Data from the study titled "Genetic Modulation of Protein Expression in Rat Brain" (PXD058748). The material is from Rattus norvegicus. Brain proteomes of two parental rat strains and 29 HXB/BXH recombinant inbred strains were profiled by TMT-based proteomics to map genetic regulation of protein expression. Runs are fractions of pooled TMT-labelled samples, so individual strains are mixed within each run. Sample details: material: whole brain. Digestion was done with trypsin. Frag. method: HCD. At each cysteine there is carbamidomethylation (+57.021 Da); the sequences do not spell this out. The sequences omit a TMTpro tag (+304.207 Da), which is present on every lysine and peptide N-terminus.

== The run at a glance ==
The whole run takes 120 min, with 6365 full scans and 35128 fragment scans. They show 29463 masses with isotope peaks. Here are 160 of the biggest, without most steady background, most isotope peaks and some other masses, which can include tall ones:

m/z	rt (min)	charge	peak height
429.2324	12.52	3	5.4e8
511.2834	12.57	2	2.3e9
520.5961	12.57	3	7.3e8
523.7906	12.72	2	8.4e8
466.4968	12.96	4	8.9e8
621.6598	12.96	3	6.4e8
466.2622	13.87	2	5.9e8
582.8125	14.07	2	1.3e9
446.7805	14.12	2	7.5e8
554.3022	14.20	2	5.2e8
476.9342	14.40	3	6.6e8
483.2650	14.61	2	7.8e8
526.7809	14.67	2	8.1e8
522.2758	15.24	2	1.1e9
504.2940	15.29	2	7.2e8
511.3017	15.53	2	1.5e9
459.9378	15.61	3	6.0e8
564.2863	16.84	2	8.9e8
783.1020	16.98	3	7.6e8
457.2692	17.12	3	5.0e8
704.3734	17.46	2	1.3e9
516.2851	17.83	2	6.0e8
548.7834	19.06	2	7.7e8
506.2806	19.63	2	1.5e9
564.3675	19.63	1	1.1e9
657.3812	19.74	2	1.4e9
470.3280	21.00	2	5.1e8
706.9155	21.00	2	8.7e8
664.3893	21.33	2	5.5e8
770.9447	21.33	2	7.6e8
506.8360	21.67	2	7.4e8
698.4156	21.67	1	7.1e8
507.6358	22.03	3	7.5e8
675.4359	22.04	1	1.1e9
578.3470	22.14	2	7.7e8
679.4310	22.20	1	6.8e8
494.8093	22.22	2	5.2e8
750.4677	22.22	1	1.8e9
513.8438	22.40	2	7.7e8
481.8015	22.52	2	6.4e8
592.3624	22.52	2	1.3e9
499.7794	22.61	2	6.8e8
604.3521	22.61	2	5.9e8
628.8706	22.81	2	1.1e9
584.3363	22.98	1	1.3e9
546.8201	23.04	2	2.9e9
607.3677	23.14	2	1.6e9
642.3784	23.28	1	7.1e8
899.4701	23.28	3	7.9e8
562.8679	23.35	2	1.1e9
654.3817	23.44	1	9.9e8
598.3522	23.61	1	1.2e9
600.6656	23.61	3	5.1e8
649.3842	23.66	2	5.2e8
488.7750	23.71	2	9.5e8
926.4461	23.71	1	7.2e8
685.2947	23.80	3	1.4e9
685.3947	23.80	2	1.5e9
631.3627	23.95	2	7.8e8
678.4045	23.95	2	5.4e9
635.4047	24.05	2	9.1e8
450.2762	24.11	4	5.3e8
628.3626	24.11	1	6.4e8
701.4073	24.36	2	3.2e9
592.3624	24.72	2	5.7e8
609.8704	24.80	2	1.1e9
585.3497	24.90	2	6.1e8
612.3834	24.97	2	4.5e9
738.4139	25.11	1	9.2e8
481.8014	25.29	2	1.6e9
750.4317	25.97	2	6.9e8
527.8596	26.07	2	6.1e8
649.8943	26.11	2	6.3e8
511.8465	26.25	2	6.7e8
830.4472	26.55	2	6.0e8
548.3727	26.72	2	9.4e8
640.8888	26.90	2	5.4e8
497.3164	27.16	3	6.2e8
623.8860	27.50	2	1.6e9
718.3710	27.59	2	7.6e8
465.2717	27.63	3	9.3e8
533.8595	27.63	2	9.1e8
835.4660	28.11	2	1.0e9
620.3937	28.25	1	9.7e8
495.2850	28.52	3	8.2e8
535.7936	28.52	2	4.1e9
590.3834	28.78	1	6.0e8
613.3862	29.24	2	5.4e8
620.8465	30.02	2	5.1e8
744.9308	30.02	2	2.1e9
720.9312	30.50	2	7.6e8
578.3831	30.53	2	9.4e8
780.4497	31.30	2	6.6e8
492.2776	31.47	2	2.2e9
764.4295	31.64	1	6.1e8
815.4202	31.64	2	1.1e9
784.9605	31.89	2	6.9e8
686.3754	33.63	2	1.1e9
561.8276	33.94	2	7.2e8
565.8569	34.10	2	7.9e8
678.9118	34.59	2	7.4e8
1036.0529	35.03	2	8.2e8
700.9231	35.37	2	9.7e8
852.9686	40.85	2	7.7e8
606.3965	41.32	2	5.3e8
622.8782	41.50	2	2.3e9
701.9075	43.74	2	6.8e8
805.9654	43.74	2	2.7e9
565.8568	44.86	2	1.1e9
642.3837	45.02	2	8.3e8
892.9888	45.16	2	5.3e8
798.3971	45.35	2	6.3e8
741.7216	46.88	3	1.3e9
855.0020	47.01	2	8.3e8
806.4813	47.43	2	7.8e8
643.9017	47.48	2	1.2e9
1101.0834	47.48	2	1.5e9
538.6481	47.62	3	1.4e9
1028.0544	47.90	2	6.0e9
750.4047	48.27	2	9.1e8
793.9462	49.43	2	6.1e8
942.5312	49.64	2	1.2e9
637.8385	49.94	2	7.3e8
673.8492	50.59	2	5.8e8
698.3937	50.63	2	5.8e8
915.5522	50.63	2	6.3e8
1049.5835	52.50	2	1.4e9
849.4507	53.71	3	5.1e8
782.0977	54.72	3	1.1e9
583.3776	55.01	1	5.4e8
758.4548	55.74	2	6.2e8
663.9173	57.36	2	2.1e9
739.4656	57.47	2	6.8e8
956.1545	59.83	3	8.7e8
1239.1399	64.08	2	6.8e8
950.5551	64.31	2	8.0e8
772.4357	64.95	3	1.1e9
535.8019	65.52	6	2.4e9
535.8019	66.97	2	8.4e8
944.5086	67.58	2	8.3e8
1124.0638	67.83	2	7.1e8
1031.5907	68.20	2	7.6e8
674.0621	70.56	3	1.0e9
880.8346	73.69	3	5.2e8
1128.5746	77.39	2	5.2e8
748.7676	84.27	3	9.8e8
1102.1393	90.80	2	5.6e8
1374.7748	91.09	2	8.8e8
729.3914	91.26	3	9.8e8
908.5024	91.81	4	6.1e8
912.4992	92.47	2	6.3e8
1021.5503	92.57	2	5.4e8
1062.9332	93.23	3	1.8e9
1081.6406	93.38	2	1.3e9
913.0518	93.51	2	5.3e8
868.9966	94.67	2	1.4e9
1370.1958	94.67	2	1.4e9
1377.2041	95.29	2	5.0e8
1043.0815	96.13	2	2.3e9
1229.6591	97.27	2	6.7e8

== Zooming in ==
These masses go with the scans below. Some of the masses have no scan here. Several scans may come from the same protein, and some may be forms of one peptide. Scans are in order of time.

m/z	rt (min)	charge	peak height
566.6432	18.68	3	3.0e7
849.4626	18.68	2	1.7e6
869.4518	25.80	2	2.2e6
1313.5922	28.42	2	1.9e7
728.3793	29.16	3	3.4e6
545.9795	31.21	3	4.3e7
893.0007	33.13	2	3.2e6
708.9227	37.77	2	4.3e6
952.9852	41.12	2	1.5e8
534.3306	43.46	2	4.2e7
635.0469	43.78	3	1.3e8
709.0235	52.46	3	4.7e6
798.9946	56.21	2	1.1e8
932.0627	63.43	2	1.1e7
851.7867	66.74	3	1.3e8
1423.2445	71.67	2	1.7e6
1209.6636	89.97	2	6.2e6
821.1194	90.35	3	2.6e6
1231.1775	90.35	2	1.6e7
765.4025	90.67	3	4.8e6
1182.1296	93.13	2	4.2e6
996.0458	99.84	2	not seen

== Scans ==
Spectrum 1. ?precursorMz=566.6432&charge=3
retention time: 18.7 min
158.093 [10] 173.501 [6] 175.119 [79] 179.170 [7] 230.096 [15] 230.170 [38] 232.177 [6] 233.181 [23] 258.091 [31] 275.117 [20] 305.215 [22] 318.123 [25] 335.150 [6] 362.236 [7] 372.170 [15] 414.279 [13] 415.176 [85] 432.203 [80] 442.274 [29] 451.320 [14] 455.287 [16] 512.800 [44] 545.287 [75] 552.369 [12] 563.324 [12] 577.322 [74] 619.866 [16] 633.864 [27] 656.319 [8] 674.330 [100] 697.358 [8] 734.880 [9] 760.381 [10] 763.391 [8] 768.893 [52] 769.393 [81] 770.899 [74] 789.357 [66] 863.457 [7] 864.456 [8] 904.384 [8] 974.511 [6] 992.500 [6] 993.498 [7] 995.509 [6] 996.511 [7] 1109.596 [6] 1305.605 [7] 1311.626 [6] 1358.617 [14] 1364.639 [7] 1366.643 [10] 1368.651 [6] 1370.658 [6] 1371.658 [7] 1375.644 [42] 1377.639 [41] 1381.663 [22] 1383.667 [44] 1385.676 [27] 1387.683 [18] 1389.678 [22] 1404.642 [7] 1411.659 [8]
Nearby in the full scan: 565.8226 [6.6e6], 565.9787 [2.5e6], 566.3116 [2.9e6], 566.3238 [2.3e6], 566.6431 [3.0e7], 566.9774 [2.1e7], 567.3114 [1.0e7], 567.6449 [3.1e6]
What each peak is: y5 (674.330) | y3-NH3 (415.176) | y3 (432.203) | y1 (175.119) | y4 (545.287) | b5 2+ (577.322) | y6 (789.357) | b4 2+ (512.800) | int PC (258.091) | b6 2+ (633.864) | y2-NH3 (318.123) | tag ion (305.215) | b3 2+ (455.287) | int PC-CO (230.096) | y1-NH3 (158.093) | y5-H2O (656.319) | y7 (904.384) | b1 (362.236) | y2 (335.150)
Sequence: GKDDEIPCR
Conf.: 0.99
Source protein: Disks large-associated protein 1 (Dlgap1, P97836)

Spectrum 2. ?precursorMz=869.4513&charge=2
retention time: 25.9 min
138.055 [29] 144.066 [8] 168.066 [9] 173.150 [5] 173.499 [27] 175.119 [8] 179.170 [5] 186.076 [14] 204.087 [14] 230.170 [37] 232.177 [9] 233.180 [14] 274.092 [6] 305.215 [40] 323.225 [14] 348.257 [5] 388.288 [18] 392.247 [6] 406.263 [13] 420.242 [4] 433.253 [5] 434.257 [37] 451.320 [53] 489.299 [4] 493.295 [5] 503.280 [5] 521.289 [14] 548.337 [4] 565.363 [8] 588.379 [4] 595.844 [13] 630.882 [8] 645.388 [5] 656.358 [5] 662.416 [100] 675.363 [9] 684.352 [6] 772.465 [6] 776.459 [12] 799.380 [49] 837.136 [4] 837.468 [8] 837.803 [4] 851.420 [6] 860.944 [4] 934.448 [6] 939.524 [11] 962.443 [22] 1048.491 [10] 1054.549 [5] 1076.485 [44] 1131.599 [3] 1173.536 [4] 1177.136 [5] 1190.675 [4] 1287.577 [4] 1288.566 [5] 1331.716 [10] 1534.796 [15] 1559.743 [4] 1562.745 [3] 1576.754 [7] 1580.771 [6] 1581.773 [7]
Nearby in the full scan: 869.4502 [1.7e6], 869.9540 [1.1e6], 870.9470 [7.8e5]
What each peak is: y3 (662.416) | y1 (451.320) | b4 (799.380) | b6 (1076.485) | tag ion (305.215) | b1 (434.257) | b5 (962.443) | b2 (521.289) | a1 (406.263) | y4 (776.459) | y5 (939.524) | a6 (1048.491) | y2 (565.363) | a5 (934.448) | b3 (684.352) | a3 (656.358) | y3-NH3 (645.388) | b2-H2O (503.280) | a2 (493.295) | y6 (1054.549) | y2-NH3 (548.337) | b8 (1287.577) | prec-NH3 2+ (860.944) | b7 (1173.536)
Sequence: ESYDYNPNK
Conf.: 0.99
Source protein: Polycomb protein EED (Eed, A0A8J8YPE2)

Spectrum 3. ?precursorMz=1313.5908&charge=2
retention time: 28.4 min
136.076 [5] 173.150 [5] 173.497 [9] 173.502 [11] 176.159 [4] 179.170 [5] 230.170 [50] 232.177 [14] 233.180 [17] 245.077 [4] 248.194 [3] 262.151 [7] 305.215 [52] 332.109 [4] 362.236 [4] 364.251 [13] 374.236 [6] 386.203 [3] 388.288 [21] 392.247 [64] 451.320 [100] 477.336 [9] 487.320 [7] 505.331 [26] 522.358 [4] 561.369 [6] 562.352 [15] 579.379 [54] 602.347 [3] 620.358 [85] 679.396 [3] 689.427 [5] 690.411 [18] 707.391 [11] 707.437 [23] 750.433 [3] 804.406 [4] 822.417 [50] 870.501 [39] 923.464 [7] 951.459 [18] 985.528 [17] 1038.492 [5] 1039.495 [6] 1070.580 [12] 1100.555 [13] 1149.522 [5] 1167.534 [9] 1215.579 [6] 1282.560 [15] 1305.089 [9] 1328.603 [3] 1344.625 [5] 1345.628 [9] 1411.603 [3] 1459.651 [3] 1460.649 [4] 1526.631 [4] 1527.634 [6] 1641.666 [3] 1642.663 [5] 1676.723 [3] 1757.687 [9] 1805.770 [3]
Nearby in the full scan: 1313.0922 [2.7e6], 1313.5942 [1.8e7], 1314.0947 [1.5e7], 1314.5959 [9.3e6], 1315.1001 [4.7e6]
What each peak is: y1 (451.320) | b3 (620.358) | b1 (392.247) | y2 (579.379) | tag ion (305.215) | b5 (822.417) | y4 (870.501) | b2 (505.331) | y3 (707.437) | b6 (951.459) | y3-NH3 (690.411) | y5 (985.528) | y2-NH3 (562.352) | b9 (1282.560) | y6 (1100.555) | a1 (364.251) | b4 (707.391) | prec-NH3 2+ (1305.089) | b8 (1167.534) | a2 (477.336) | b2-H2O (487.320) | a6 (923.464) | y2-H2O (561.369) | b11 M+1 (1527.634) | b7 M+1 (1039.495) | y7 (1215.579) | b7 (1038.492) | b8-H2O (1149.522) | y8 (1344.625) | imm. Y (136.076) | b12 M+1 (1642.663) | y3-H2O (689.427) | b5-H2O (804.406) | b11 (1526.631) | int SDE (332.109) | int DE (245.077) | y9 M+1 (1460.649) | y9 (1459.651) | b3-H2O (602.347) | a4 (679.396) | b10 (1411.603) | b12 (1641.666)
Sequence: SLDSDESEDEDDDYQQK
Conf.: 0.99
Source protein: 28 kDa heat- and acid-stable phosphoprotein (Pdap1, Q62785)

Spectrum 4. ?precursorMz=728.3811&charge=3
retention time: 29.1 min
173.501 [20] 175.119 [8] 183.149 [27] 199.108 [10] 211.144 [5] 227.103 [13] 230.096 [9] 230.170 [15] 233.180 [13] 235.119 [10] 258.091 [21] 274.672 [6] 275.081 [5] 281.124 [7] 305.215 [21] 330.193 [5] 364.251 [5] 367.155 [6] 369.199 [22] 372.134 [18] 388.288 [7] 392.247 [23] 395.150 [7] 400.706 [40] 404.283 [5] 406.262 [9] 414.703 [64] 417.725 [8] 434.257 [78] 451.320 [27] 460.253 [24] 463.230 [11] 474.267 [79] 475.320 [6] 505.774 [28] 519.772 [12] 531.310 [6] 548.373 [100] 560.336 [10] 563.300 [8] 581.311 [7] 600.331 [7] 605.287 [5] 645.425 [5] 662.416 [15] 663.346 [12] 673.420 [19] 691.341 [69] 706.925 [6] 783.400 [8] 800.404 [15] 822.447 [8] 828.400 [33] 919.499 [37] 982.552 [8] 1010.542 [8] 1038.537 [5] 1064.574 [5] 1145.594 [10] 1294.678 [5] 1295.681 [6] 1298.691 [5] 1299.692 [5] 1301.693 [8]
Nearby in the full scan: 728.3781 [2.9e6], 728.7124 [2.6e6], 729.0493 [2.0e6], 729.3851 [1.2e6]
What each peak is: y2 (548.373) | b1 (434.257) | b3 (691.341) | b4 2+ (414.703) | y5 (919.499) | b4 (828.400) | y1 (451.320) | int PI-CO (183.149) | y5 2+ (460.253) | int PC (258.091) | tag ion (305.215) | int PCN (372.134) | y3 (662.416) | a4 (800.404) | int PE (227.103) | a3 (663.346) | b6 2+ (519.772) | b5 2+ (463.230) | y7 (1145.594) | int PE-CO (199.108) | int HP (235.119) | a1 (406.262) | int PC-CO (230.096) | a6 (1010.542) | y4 (822.447) | int PCH (395.150) | b2 (531.310) | b6 (1038.537) | int PI (211.144) | int CN (275.081) | int PCHPI (605.287)
Sequence: EPCHPIPEPCNPK
Conf.: 0.99
Source protein: Cornifin-A (Sprr1a, Q63532)

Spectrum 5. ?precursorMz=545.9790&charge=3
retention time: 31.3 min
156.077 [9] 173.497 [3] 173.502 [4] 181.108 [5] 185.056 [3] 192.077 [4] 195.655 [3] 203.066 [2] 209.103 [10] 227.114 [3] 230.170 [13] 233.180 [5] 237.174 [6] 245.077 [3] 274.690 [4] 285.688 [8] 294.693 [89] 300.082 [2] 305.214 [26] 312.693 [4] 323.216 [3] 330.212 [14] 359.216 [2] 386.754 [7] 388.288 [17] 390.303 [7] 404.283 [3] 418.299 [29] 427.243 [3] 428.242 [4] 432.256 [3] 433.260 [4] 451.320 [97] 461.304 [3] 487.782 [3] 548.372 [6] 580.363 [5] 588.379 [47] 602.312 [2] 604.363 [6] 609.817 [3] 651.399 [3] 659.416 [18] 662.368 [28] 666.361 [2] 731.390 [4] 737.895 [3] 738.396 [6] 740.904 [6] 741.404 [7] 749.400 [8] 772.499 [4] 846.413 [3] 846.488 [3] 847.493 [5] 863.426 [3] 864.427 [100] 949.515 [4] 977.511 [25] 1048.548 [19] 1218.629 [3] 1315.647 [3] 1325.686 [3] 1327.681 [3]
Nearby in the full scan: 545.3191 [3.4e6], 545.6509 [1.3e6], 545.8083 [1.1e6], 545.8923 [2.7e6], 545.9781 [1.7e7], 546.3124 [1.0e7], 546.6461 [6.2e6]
What each peak is: b5 (864.427) | y1 (451.320) | y2 2+ (294.693) | y2 (588.379) | b1 (418.299) | b3 (662.368) | tag ion (305.214) | b6 (977.511) | b7 (1048.548) | y3 (659.416) | y3 2+ (330.212) | int AH (209.103) | b4 (749.400) | a1 (390.303) | y4 2+ (386.754) | int AH-CO (181.108) | y4 (772.499) | a6 (949.515) | b4-H2O (731.390) | int ED (245.077) | y8 2+ (609.817) | int DS-H2O (185.056) | b5-H2O (846.413) | y6 2+ (487.782) | y8 (1218.629) | int DS (203.066)
Sequence: IEDSDLAHK
Conf.: 0.99
Source protein: RUN domain-containing protein 3B (Rundc3b, Q3B7K9)

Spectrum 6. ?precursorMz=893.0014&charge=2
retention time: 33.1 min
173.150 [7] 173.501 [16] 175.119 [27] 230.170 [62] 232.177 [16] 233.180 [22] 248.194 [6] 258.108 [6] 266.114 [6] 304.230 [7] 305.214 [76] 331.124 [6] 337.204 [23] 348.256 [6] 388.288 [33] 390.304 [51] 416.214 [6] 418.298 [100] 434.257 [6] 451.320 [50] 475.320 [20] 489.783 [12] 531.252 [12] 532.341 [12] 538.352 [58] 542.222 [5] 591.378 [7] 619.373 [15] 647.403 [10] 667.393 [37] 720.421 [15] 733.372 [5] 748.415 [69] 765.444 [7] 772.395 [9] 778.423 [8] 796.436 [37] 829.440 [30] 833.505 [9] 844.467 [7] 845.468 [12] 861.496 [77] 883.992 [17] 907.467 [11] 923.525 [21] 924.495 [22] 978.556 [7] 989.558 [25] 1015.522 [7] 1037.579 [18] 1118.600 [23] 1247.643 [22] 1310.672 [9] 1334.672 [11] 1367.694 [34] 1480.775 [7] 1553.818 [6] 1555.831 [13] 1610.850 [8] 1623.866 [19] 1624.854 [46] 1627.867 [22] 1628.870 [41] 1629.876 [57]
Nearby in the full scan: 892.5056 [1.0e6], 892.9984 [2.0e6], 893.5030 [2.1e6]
What each peak is: b1 (418.298) | b6 (861.496) | tag ion (305.214) | b5 (748.415) | y2 (538.352) | a1 (390.304) | y1 (451.320) | y4 (796.436) | y3 (667.393) | y10 (1367.694) | b7 (989.558) | b8 (1118.600) | b9 (1247.643) | y5 (924.495) | b2 (475.320) | y6 (1037.579) | prec-H2O 2+ (883.992) | b4 (619.373) | a5 (720.421) | b3 (532.341) | y5-NH3 (907.467) | b10 (1334.672) | y9 (1310.672) | a6 (833.505) | y4-H2O (778.423) | a4 (591.378) | int QE (258.108) | int GGSE (331.124)
Sequence: IGGSEIQEESK
Conf.: 0.99
Source protein: Poly (ADP-ribose) polymerase family, member 9 (Parp9, A0A8I6AD67)

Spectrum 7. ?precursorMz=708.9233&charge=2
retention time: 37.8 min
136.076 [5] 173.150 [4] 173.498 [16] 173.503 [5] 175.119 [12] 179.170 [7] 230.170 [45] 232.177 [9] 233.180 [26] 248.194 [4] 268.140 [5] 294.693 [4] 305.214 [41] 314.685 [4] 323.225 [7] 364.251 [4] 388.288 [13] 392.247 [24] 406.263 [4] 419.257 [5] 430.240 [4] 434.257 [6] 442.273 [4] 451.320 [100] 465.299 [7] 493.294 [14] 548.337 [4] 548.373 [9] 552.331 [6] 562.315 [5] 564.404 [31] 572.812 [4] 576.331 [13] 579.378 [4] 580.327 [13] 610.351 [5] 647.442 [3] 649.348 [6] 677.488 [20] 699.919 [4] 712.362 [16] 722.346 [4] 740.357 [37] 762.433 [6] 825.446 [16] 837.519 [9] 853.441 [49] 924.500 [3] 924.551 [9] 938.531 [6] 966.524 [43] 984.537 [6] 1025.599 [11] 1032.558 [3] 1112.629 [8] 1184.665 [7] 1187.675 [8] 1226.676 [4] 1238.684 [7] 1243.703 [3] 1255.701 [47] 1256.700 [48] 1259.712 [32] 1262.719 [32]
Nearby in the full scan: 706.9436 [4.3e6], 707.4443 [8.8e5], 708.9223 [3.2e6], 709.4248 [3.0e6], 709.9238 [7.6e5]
What each peak is: y1 (451.320) | b5 (853.441) | b6 (966.524) | tag ion (305.214) | b4 (740.357) | y2 (564.404) | b1 (392.247) | y3 (677.488) | a5 (825.446) | a4 (712.362) | b2 (493.294) | b3 (580.327) | y6 (1025.599) | y4 (837.519) | y5 (924.551) | a2 (465.299) | a3 (552.331) | a6 (938.531) | b3-H2O (562.315) | a1 (364.251) | b4-H2O (722.346) | prec-H2O 2+ (699.919)
Sequence: STSCLLK
Conf.: 0.99
Source protein: Testis expressed 2 (Tex2, G3V9L1)

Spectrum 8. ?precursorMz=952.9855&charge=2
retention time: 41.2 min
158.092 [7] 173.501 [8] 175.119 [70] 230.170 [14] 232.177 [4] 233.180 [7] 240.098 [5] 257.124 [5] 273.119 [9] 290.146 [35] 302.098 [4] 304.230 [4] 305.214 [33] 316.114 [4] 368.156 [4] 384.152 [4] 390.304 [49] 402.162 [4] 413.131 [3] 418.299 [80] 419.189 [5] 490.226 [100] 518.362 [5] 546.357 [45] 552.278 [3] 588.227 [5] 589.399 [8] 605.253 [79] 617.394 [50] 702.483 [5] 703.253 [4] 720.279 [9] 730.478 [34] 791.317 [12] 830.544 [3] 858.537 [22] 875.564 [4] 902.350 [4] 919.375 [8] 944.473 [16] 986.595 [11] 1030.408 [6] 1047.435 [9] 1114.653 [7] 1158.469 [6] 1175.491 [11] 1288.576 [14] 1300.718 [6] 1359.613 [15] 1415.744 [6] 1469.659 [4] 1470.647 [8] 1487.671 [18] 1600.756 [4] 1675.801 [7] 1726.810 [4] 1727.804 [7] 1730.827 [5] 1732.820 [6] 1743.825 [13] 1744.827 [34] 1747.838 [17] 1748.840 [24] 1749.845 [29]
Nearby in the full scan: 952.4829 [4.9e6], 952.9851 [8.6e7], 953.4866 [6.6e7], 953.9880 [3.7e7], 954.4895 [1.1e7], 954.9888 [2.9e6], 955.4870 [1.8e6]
What each peak is: y4 (490.226) | b1 (418.299) | y5 (605.253) | y1 (175.119) | b3 (617.394) | a1 (390.304) | b2 (546.357) | y2 (290.146) | b4 (730.478) | tag ion (305.214) | b5 (858.537) | y13 (1487.671) | prec-NH3 2+ (944.473) | y12 (1359.613) | y11 (1288.576) | y7 (791.317) | y10 (1175.491) | b6 (986.595) | y2-NH3 (273.119) | y9 (1047.435) | y6 (720.279) | y13-NH3 (1470.647) | y8 (919.375) | a3 (589.399) | y1-NH3 (158.092) | b7 (1114.653) | y9-NH3 (1030.408) | y10-NH3 (1158.469) | b10 (1415.744) | b9 (1300.718) | y5-NH3 (588.227) | a4 (702.483) | int QQ (257.124) | a2 (518.362) | y3 (419.189) | y3-NH3 (402.162) | int ADD (302.098) | y8-NH3 (902.350) | y13-H2O (1469.659) | y6-NH3 (703.253) | int DAE (316.114) | a5 (830.544)
Sequence: IQALQQQADDAEDR
Conf.: 0.99
Source protein: Tropomyosin alpha-4 chain (Tpm4, P09495)

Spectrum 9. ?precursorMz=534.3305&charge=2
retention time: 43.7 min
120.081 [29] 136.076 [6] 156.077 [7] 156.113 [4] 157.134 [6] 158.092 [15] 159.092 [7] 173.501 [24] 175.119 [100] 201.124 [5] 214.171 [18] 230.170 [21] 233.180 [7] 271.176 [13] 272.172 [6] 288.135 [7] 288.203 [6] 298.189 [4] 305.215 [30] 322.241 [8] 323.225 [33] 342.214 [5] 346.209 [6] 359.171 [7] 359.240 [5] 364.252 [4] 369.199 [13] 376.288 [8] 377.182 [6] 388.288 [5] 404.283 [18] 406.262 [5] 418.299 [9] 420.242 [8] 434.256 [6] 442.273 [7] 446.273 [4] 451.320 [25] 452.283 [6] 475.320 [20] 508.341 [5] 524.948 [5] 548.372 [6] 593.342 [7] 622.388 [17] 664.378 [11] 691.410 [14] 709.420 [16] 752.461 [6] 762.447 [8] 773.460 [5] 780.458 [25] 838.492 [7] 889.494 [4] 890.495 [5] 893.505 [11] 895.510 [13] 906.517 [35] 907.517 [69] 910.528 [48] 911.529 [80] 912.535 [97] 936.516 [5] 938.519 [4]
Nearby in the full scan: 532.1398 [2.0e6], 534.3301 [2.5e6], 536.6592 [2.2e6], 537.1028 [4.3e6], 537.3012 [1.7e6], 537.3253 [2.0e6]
What each peak is: y1 (175.119) | tag ion (305.215) | imm. F (120.081) | b5 (780.458) | b2 (475.320) | b1 (404.283) | b3 (622.388) | b4 (709.420) | y1-NH3 (158.092) | b4-H2O (691.410) | y2-NH3 (271.176) | y6 (664.378) | a1 (376.288) | b5-H2O (762.447) | y5 (593.342) | int AFSA (377.182) | y2 (288.203) | a5 (752.461) | y3-NH3 (342.214) | y3 (359.240) | y4 (446.273)
Sequence: VAFSALR
Conf.: 0.50
Other contenders: VAFSAIR 0.50
Mass alone cannot separate the I and L versions.
Source protein: Complement C1q subcomponent subunit B (C1qb, P31721) (or a close relative)

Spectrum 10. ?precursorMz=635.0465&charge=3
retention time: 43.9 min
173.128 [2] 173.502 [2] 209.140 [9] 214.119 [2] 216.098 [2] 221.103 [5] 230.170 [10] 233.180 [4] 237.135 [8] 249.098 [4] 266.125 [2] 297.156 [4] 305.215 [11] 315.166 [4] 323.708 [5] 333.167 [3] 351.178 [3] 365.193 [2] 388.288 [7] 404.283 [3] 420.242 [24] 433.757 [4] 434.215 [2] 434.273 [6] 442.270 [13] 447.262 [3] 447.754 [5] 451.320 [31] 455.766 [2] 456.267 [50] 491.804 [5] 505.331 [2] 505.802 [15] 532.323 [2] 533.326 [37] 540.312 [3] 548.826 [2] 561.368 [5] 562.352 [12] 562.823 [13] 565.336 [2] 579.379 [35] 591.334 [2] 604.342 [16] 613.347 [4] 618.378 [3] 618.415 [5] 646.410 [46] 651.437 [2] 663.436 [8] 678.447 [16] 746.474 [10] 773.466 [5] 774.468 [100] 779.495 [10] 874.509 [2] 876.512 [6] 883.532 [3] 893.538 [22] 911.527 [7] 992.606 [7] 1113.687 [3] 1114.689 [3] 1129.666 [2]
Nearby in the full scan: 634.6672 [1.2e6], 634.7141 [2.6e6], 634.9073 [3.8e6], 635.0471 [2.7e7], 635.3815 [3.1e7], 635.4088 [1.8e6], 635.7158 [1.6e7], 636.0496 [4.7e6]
What each peak is: b4 (774.468) | b5 2+ (456.267) | b3 (646.410) | b2 (533.326) | y2 (579.379) | y1 (451.320) | b1 (420.242) | y5 (893.538) | b8-H2O 2+ (604.342) | y3 (678.447) | b6 2+ (505.802) | b7 2+ (562.823) | y2-NH3 (562.352) | tag ion (305.215) | y4 (779.495) | a4 (746.474) | int HV-CO (209.140) | int HV (237.135) | b5 (911.527) | y6 (992.606) | y5-NH3 (876.512) | b5-NH3 2+ (447.754) | y2-H2O (561.368) | a3 (618.415) | int VNT-H2O (297.156) | b8 2+ (613.347) | int VNT (315.166) | b5-H2O 2+ (447.262) | a5 (883.532) | int HVN (351.178) | int VN (214.119) | a2 (505.331) | int QH (266.125) | int NT (216.098) | int QHV (365.193) | y7 2+ (565.336) | y7 (1129.666)
Sequence: DLLQHVNTVQK
Conf.: 0.99
Source protein: Monoglyceride lipase (Mgll, Q8R431)

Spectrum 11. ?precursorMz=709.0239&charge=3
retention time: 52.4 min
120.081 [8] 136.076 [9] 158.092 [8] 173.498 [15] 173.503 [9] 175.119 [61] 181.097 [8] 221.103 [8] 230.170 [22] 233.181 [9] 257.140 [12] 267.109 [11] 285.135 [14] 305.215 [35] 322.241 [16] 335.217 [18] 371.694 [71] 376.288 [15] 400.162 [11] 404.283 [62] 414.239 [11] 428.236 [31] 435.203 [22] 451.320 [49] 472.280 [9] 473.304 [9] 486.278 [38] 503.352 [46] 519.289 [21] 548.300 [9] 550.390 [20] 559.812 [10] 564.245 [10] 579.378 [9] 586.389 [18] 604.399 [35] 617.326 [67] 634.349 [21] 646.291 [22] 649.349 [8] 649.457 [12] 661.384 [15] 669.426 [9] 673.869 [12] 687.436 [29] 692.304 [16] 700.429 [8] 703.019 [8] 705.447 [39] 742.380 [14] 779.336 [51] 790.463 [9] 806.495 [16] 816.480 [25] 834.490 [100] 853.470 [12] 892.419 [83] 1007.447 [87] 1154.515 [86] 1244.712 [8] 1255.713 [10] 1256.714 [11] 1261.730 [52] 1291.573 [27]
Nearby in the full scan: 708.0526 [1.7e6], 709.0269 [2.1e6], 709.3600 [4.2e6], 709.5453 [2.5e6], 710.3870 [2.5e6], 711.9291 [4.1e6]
What each peak is: b5 (834.490) | y8 (1007.447) | y9 (1154.515) | y7 (892.419) | b8 2+ (617.326) | b1 (404.283) | y1 (175.119) | y6 (779.336) | b2 (503.352) | b4 (705.447) | b6 2+ (486.278) | tag ion (305.215) | b3 (604.399) | b4-H2O (687.436) | y10 (1291.573) | b5-H2O (816.480) | y10 2+ (646.291) | y3 (435.203) | b3-H2O (586.389) | a5 (806.495) | y5 (692.304) | a1 (376.288) | int HF (285.135) | int HF-CO (257.140) | b9 2+ (673.869) | int HFD (400.162) | int EH (267.109) | b7 2+ (559.812) | y4 (564.245) | imm. F (120.081) | prec-H2O 3+ (703.019) | y1-NH3 (158.092)
Sequence: VVTTEHFDLSQEMER
Conf.: 0.99
Source protein: Ankyrin repeat domain 13a (Ankrd13a, A0A8I5ZL63)

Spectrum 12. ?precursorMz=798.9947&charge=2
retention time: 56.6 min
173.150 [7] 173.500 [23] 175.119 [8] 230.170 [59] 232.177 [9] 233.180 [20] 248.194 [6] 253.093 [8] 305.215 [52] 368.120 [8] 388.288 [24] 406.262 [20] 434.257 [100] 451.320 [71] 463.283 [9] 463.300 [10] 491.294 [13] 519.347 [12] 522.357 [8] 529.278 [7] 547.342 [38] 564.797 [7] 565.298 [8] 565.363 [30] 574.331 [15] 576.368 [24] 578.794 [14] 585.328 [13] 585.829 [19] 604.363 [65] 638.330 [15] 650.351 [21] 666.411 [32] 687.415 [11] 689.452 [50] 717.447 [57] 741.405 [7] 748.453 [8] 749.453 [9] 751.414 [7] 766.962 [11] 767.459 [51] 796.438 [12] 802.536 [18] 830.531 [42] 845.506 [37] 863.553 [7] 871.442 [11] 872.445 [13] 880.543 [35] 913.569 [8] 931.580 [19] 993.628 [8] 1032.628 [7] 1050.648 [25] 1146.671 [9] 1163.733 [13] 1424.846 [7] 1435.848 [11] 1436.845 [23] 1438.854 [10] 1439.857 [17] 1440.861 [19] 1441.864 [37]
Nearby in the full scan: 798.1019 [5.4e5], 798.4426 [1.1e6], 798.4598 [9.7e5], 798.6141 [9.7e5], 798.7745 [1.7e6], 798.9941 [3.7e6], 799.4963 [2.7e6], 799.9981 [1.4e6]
What each peak is: b1 (434.257) | y1 (451.320) | b3 (604.363) | b4 (717.447) | tag ion (305.215) | y4 (767.459) | a4 (689.452) | b5 (830.531) | b2 (547.342) | y5 (880.543) | y3 (666.411) | y2 (565.363) | y7 (1050.648) | a3 (576.368) | a1 (406.262) | b6 (931.580) | a5 (802.536) | y8 (1163.733) | a2 (519.347) | b8 (1146.671) | y4-H2O (749.453) | b6-H2O (913.569) | y6 (993.628) | b7 (1032.628)
Sequence: EIGILTTNK
Conf.: 0.99
Source protein: Abl interactor 1 (Abi1, Q9QZM5)

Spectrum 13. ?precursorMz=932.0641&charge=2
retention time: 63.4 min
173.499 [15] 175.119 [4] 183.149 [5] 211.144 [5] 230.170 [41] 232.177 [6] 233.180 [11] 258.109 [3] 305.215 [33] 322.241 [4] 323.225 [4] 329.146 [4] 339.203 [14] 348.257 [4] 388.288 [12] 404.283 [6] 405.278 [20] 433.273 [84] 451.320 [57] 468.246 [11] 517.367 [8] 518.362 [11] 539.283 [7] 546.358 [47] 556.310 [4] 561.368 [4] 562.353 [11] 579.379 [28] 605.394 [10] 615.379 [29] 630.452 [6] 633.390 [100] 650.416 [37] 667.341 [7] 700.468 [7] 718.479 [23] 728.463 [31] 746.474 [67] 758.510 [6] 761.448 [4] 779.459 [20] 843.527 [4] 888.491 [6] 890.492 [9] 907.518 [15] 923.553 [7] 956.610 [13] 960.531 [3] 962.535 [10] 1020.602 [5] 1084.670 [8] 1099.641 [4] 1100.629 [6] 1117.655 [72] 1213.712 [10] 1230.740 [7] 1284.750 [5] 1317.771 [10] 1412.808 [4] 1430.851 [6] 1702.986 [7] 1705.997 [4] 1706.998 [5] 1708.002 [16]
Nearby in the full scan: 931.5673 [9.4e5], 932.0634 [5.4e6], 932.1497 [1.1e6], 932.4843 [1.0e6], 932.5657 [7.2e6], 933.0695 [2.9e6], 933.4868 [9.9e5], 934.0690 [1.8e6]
What each peak is: b3 (633.390) | b1 (433.273) | y7 (1117.655) | b4 (746.474) | y1 (451.320) | b2 (546.358) | y3 (650.416) | tag ion (305.215) | b4-H2O (728.463) | b3-H2O (615.379) | y2 (579.379) | a4 (718.479) | a1 (405.278) | y4 (779.459) | y5 (907.518) | int PLQ (339.203) | b6 (956.610) | a2 (518.362) | int PLQE (468.246) | y2-NH3 (562.353) | a3 (605.394) | b8 (1213.712) | y9 (1317.771) | y5-NH3 (890.492) | b7 (1084.670) | prec-NH3 2+ (923.553) | int PLQEA (539.283) | y8 (1230.740) | int PLQEAQ (667.341) | y10 (1430.851) | y7-NH3 (1100.629) | b9 (1284.750) | y6 (1020.602) | int LP-CO (183.149) | int LP (211.144) | b10 (1412.808) | int QEA (329.146) | y2-H2O (561.368) | y4-H2O (761.448) | b5 (843.527) | y7-H2O (1099.641) | int QE (258.109)
Sequence: QLSLPLQEAQK
Conf.: 0.99
Source protein: AP-2 complex subunit alpha (Ap2a1, A0A8I6A4J2)

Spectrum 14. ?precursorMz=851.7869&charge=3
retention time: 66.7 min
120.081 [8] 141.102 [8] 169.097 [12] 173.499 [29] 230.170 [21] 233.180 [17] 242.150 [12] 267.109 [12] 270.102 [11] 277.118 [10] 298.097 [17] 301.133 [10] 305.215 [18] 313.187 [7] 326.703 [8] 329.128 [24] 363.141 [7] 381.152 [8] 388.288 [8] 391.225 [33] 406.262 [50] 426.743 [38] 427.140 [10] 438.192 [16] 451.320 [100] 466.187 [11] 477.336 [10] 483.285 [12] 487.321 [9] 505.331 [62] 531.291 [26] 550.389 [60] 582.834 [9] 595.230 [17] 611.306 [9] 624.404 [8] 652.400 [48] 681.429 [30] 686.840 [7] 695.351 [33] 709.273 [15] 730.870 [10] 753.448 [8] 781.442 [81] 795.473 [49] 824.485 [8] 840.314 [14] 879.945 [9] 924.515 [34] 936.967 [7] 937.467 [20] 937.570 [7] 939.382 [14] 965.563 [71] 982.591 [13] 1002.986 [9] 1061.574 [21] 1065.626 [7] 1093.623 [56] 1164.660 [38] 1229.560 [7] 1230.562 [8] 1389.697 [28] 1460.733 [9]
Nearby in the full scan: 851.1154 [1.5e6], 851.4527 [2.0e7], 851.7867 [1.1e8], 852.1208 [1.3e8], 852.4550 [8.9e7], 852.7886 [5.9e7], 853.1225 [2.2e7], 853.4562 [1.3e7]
What each peak is: y1 (451.320) | b4 (781.442) | b6 (965.563) | b2 (505.331) | y2 (550.389) | b7 (1093.623) | b1 (406.262) | y4 (795.473) | b3 (652.400) | b8 (1164.660) | y5 (924.515) | y9 2+ (695.351) | y3 (681.429) | y9 (1389.697) | y6 2+ (531.291) | int PAC (329.128) | y6 (1061.574) | tag ion (305.215) | int CH (298.097) | int PACHE (595.230) | int PACHEN (709.273) | int AP (169.097) | int LQ (242.150) | int HE (267.109) | int CH-CO (270.102) | int PACH (466.187) | int FE (277.118) | y10 2+ (730.870) | int CHE (427.140) | a2 (477.336) | b13 2+ (879.945) | y7 2+ (611.306) | y10 (1460.733) | b2-H2O (487.321) | a3 (624.404) | imm. F (120.081) | a4 (753.448) | int HEN (381.152) | int AP-CO (141.102) | a6 (937.570) | a7 (1065.626) | b14 2+ (936.967) | int HEN-H2O (363.141) | int ALQ (313.187) | y9-NH3 2+ (686.840)
Sequence: TVFEALQAPACHENMVK
Conf.: 0.99
Source protein: AP-2 complex subunit alpha (Ap2a1, A0A8I6A4J2)

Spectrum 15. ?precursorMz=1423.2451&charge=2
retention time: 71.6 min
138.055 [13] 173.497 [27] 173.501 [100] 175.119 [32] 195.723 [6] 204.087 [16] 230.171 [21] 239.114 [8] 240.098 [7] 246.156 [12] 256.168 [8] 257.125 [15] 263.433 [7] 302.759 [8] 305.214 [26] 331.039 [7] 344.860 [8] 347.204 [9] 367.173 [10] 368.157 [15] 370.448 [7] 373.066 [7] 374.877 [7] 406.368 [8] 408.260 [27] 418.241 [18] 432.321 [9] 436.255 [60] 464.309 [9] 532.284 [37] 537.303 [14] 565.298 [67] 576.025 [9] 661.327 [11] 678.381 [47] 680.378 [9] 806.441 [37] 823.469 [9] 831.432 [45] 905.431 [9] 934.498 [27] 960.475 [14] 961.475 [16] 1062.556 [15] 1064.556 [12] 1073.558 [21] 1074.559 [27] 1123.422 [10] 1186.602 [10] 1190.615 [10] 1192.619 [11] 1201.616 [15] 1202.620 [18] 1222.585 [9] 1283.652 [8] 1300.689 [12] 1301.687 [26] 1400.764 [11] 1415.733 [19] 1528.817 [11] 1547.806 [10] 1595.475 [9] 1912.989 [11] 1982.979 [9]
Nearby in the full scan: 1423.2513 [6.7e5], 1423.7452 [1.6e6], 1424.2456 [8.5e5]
What each peak is: b2 (565.298) | b1 (436.255) | b3 (678.381) | y8 (831.432) | b4 (806.441) | y5 (532.284) | y1 (175.119) | y10 M+1 (1074.559) | a1 (408.260) | b5 (934.498) | tag ion (305.214) | y10 (1073.558) | y11 M+1 (1202.620) | y4 (418.241) | y9 M+1 (961.475) | int QQ (257.125) | y11 (1201.616) | b6 (1062.556) | y9 (960.475) | a2 (537.303) | y12 (1300.689) | y2 (246.156) | y6 (661.327) | b7 (1190.615) | y3 (347.204) | y12-NH3 (1283.652)
Sequence: MELQQQQQQVVQLEGLENATAR
Conf.: 0.99
Source protein: Transmembrane and coiled-coil domain family 1 (Tmcc1, D3ZH14)

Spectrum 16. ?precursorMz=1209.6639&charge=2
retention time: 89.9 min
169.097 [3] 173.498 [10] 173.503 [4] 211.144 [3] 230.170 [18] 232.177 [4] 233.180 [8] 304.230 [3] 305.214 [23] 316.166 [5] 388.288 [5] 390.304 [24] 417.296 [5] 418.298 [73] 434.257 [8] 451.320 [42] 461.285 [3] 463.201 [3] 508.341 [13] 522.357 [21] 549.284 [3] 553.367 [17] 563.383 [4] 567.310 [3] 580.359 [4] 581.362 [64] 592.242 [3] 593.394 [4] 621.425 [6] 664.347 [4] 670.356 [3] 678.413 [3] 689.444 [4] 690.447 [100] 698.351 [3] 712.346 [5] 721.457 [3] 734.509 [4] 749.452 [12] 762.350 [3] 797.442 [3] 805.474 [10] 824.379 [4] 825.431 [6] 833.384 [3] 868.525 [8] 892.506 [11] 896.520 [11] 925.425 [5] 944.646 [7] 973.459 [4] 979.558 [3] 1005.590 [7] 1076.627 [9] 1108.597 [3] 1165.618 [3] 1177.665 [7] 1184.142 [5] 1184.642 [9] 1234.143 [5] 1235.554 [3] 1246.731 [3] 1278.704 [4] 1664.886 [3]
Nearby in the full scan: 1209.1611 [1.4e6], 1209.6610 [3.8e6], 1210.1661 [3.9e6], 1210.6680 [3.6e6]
What each peak is: y4 (690.447) | b1 (418.298) | b2 (581.362) | y1 (451.320) | a1 (390.304) | tag ion (305.214) | y2 (522.357) | a2 (553.367) | b4 (749.452) | y6 (892.506) | b5 (896.520) | y5 (805.474) | y8 (1076.627) | a5 (868.525) | prec-CH4SO 2+ (1177.665) | y7 (1005.590) | int PAF (316.166) | y3 (593.394) | b9-CH4SO (1278.704) | int PA (169.097) | b6-CH4SO (979.558) | b13-CH4SO (1664.886) | a4 (721.457) | y10 (1246.731) | int PAFM[+15.9949]E (592.242) | b7-CH4SO (1108.597) | int PAFM[+15.9949] (463.201) | b3 (678.413) | b8-CH4SO (1165.618)
Sequence: LYPAFM[+15.9949]EGIALSDPAAK
Conf.: 0.99
Source protein: Active breakpoint cluster region-related protein (Abr, A0A8I6A3Q6)

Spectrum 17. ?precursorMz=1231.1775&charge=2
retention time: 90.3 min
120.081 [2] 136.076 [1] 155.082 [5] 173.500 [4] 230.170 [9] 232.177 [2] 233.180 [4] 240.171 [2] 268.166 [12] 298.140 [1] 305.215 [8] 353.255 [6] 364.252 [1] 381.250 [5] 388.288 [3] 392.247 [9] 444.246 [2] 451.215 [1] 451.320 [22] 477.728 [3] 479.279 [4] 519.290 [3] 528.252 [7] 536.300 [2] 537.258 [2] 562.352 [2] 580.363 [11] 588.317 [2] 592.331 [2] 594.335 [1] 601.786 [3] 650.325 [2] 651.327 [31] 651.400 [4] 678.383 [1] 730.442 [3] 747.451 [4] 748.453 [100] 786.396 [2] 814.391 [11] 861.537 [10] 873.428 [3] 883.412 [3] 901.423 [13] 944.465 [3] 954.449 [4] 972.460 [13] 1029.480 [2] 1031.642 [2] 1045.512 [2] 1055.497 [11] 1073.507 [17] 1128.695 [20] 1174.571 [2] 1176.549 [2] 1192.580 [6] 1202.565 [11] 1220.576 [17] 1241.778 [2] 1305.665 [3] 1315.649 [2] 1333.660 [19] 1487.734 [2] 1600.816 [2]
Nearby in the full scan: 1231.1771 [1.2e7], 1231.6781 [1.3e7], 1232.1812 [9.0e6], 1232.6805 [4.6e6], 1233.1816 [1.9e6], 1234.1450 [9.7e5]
What each peak is: y4 (748.453) | b4 (651.327) | y1 (451.320) | y8 (1128.695) | b10 (1333.660) | b9 (1220.576) | b8 (1073.507) | b6 (901.423) | b7 (972.460) | int LPG (268.166) | b9-H2O (1202.565) | b8-H2O (1055.497) | y2 (580.363) | b5 (814.391) | y5 (861.537) | b1 (392.247) | tag ion (305.215) | a9 (1192.580) | int PG (155.082) | int LPGL (381.250) | b2 (479.279) | b7-H2O (954.449) | y3 (651.400) | a10 (1305.665) | a7 (944.465) | y4-H2O (730.442) | b6-H2O (883.412) | a6 (873.428) | imm. F (120.081) | b3 (536.300) | a5 (786.396) | y7 (1031.642) | a8 (1045.512) | y9 (1241.778) | b10-H2O (1315.649) | y2-H2O (562.352) | b12 (1487.734) | b13 (1600.816) | int PAE (298.140) | a1 (364.252) | imm. Y (136.076)
Sequence: SSGDYSATFLPGLIPAEK
Conf.: 0.99
Source protein: Deubiquitinating protein VCPIP1 (Vcpip1, Q8CF97)

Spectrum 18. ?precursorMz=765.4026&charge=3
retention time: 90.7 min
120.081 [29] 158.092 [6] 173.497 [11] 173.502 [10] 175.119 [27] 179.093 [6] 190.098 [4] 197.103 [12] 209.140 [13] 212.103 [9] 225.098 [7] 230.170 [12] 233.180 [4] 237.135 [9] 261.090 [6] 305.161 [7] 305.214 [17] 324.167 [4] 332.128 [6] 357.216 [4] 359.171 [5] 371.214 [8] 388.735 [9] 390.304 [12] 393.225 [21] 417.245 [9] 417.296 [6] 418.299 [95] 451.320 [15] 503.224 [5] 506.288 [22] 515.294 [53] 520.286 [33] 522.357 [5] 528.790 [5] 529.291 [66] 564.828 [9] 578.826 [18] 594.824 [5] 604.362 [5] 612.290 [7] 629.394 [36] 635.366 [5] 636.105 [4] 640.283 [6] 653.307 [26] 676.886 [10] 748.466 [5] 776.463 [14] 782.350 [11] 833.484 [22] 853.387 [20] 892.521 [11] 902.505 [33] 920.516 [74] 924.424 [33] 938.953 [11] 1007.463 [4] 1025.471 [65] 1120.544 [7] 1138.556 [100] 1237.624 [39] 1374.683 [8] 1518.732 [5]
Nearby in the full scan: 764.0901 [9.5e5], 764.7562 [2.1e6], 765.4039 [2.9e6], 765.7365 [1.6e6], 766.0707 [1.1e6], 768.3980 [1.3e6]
What each peak is: y10 (1138.556) | b1 (418.299) | b6 (920.516) | b7 2+ (529.291) | y9 (1025.471) | y11 (1237.624) | b3 (629.394) | y8 (924.424) | b6-H2O (902.505) | b7-H2O 2+ (520.286) | imm. F (120.081) | y1 (175.119) | y5 (653.307) | b5 (833.484) | y3 (393.225) | y7 (853.387) | b8 2+ (578.826) | tag ion (305.214) | b4 (776.463) | int HV-CO (209.140) | int SH-CO (197.103) | a1 (390.304) | a6 (892.521) | y6 (782.350) | y17 2+ (938.953) | b10-H2O 2+ (676.886) | int PN (212.103) | int HV (237.135) | y12 (1374.683) | y2-NH3 (305.161) | int SH (225.098) | y10-H2O (1120.544) | y1-NH3 (158.092) | int PNFGSH (640.283) | int EM (261.090) | int AEM (332.128) | int PNFGS (503.224) | b9 2+ (635.366) | int PNF (359.171) | y14 (1518.732) | a4 (748.466) | int SHV (324.167) | y9-H2O (1007.463) | int LTAA (357.216)
Sequence: LPNFGSHVLTAAEMEAFR
Conf.: 0.99
Source protein: GTPase activating protein and VPS9 domains 1 (Gapvd1, A0A8I5Y674)

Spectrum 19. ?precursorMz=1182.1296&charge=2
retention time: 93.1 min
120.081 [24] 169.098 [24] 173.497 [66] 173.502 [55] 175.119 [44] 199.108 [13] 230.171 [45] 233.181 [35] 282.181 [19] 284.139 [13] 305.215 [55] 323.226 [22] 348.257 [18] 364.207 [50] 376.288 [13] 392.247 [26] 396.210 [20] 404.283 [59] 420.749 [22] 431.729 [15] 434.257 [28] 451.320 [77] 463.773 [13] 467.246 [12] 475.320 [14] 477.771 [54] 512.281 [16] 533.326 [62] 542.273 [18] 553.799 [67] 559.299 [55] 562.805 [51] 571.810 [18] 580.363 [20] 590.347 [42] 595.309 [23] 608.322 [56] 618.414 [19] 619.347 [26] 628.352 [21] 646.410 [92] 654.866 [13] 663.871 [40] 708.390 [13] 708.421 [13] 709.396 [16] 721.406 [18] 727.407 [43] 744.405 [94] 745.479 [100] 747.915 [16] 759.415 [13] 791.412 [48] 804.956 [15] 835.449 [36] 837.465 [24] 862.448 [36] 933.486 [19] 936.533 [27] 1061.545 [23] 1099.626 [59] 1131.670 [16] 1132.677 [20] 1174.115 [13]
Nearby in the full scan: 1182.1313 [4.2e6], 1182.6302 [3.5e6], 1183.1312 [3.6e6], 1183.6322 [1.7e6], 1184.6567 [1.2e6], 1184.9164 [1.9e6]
What each peak is: y10 (1099.626) | b3 (608.322) | tag ion (305.215) | y4 (559.299) | y1 (175.119) | b5 (835.449) | b1 (392.247) | y4-NH3 (542.273) | b4 (721.406) | y6 (759.415)
Sequence: SSELNLNSDGGLLSLPWTR
Conf.: 0.90
Source protein: Poly (ADP-ribose) polymerase family, member 9 (Parp9, A0A8I6AD67)

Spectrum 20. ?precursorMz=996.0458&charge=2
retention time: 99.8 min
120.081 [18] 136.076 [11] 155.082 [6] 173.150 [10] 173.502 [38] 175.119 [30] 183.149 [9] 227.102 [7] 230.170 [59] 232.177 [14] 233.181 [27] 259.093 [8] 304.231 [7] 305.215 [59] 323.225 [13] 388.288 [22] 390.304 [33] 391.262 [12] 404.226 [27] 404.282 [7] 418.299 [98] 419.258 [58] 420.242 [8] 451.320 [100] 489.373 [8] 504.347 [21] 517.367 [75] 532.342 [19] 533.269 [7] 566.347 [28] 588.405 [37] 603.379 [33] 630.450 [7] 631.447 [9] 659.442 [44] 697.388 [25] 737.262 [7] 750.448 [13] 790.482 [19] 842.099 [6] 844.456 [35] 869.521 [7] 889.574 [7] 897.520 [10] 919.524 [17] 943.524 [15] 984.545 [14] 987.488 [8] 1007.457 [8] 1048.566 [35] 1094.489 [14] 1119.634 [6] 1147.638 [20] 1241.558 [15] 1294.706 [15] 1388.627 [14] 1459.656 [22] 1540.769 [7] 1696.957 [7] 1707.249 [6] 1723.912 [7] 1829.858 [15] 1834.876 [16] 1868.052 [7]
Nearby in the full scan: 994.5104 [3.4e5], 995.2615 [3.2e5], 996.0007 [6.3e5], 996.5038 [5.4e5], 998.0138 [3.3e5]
What each peak is: y1 (451.320) | b1 (418.299) | b2 (517.367) | tag ion (305.215) | b4 (659.442) | b3 (588.405) | b7 (1048.566) | y4 (844.456) | a1 (390.304) | y2 (566.347) | y3 (697.388) | b8 (1147.638) | b5 (790.482) | imm. F (120.081) | b6 (919.524) | y5 (943.524) | b9 (1294.706) | a4 (631.447) | int EE (259.093) | a2 (489.373) | b11 (1540.769) | a8 (1119.634)
Sequence: LVAAMEEVFMDK
Conf.: 0.99
Source protein: Deubiquitinating protein VCPIP1 (Vcpip1, Q8CF97)
Another precursor seems to contribute: NIAFFSTNCVEGTAR/2 at m/z 996.00, with y1 (175.119) | y4 (404.226) | b2 (532.342) | y5 (533.269) | b3 (603.379) | b4 (750.448) | b5 (897.520) | b6 (984.545) | y9 (1007.457) | y10 (1094.489) | y11 (1241.558) | y12 (1388.627) | y13 (1459.656)

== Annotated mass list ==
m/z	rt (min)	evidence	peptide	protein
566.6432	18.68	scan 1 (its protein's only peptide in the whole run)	GKDDEIPCR	Dlgap1 (rests on one peptide)
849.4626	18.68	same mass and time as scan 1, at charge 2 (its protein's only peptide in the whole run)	GKDDEIPCR	Dlgap1 (rests on one peptide)
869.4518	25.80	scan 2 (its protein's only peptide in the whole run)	ESYDYNPNK	Eed (rests on one peptide)
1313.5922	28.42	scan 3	SLDSDESEDEDDDYQQK	Pdap1
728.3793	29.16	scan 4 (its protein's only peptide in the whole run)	EPCHPIPEPCNPK	Sprr1a (rests on one peptide)
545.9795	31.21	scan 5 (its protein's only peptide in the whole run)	IEDSDLAHK	Rundc3b (rests on one peptide)
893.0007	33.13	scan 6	IGGSEIQEESK	Parp9
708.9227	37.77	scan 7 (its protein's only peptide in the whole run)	STSCLLK	Tex2 (rests on one peptide)
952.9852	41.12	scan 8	IQALQQQADDAEDR	Tpm4
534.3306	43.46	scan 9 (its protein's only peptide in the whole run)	VAFSALR (I or L uncertain)	C1qb (or a close relative) (rests on one peptide)
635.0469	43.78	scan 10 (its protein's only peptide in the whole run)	DLLQHVNTVQK	Mgll (rests on one peptide)
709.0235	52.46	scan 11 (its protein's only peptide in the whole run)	VVTTEHFDLSQEMER	Ankrd13a (rests on one peptide)
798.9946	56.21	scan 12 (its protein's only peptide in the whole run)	EIGILTTNK	Abi1 (rests on one peptide)
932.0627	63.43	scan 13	QLSLPLQEAQK	Ap2a1
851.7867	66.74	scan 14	TVFEALQAPACHENMVK	Ap2a1
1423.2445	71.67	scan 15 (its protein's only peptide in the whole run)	MELQQQQQQVVQLEGLENATAR	Tmcc1 (rests on one peptide)
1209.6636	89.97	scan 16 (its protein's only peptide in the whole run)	LYPAFM[+15.9949]EGIALSDPAAK	Abr (rests on one peptide)
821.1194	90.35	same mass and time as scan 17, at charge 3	SSGDYSATFLPGLIPAEK	Vcpip1
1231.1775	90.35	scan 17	SSGDYSATFLPGLIPAEK	Vcpip1
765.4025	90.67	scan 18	LPNFGSHVLTAAEMEAFR	Gapvd1
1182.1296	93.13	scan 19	SSELNLNSDGGLLSLPWTR	Parp9
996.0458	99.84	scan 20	LVAAMEEVFMDK	Vcpip1

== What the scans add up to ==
- Scans 6 and 19: 2 peptides of Poly (ADP-ribose) polymerase family, member 9 (Parp9, A0A8I6AD67). These scans cover residues 222-232 and 556-574 of its 930 residues.
- Scans 13 and 14: 2 peptides of AP-2 complex subunit alpha (Ap2a1, A0A8I6A4J2). These scans cover residues 517-533 and 921-931 of its 1017 residues.
- Scans 17 and 20: 2 peptides of Deubiquitinating protein VCPIP1 (Vcpip1, Q8CF97). These scans cover residues 313-330 and 412-423 of its 1221 residues.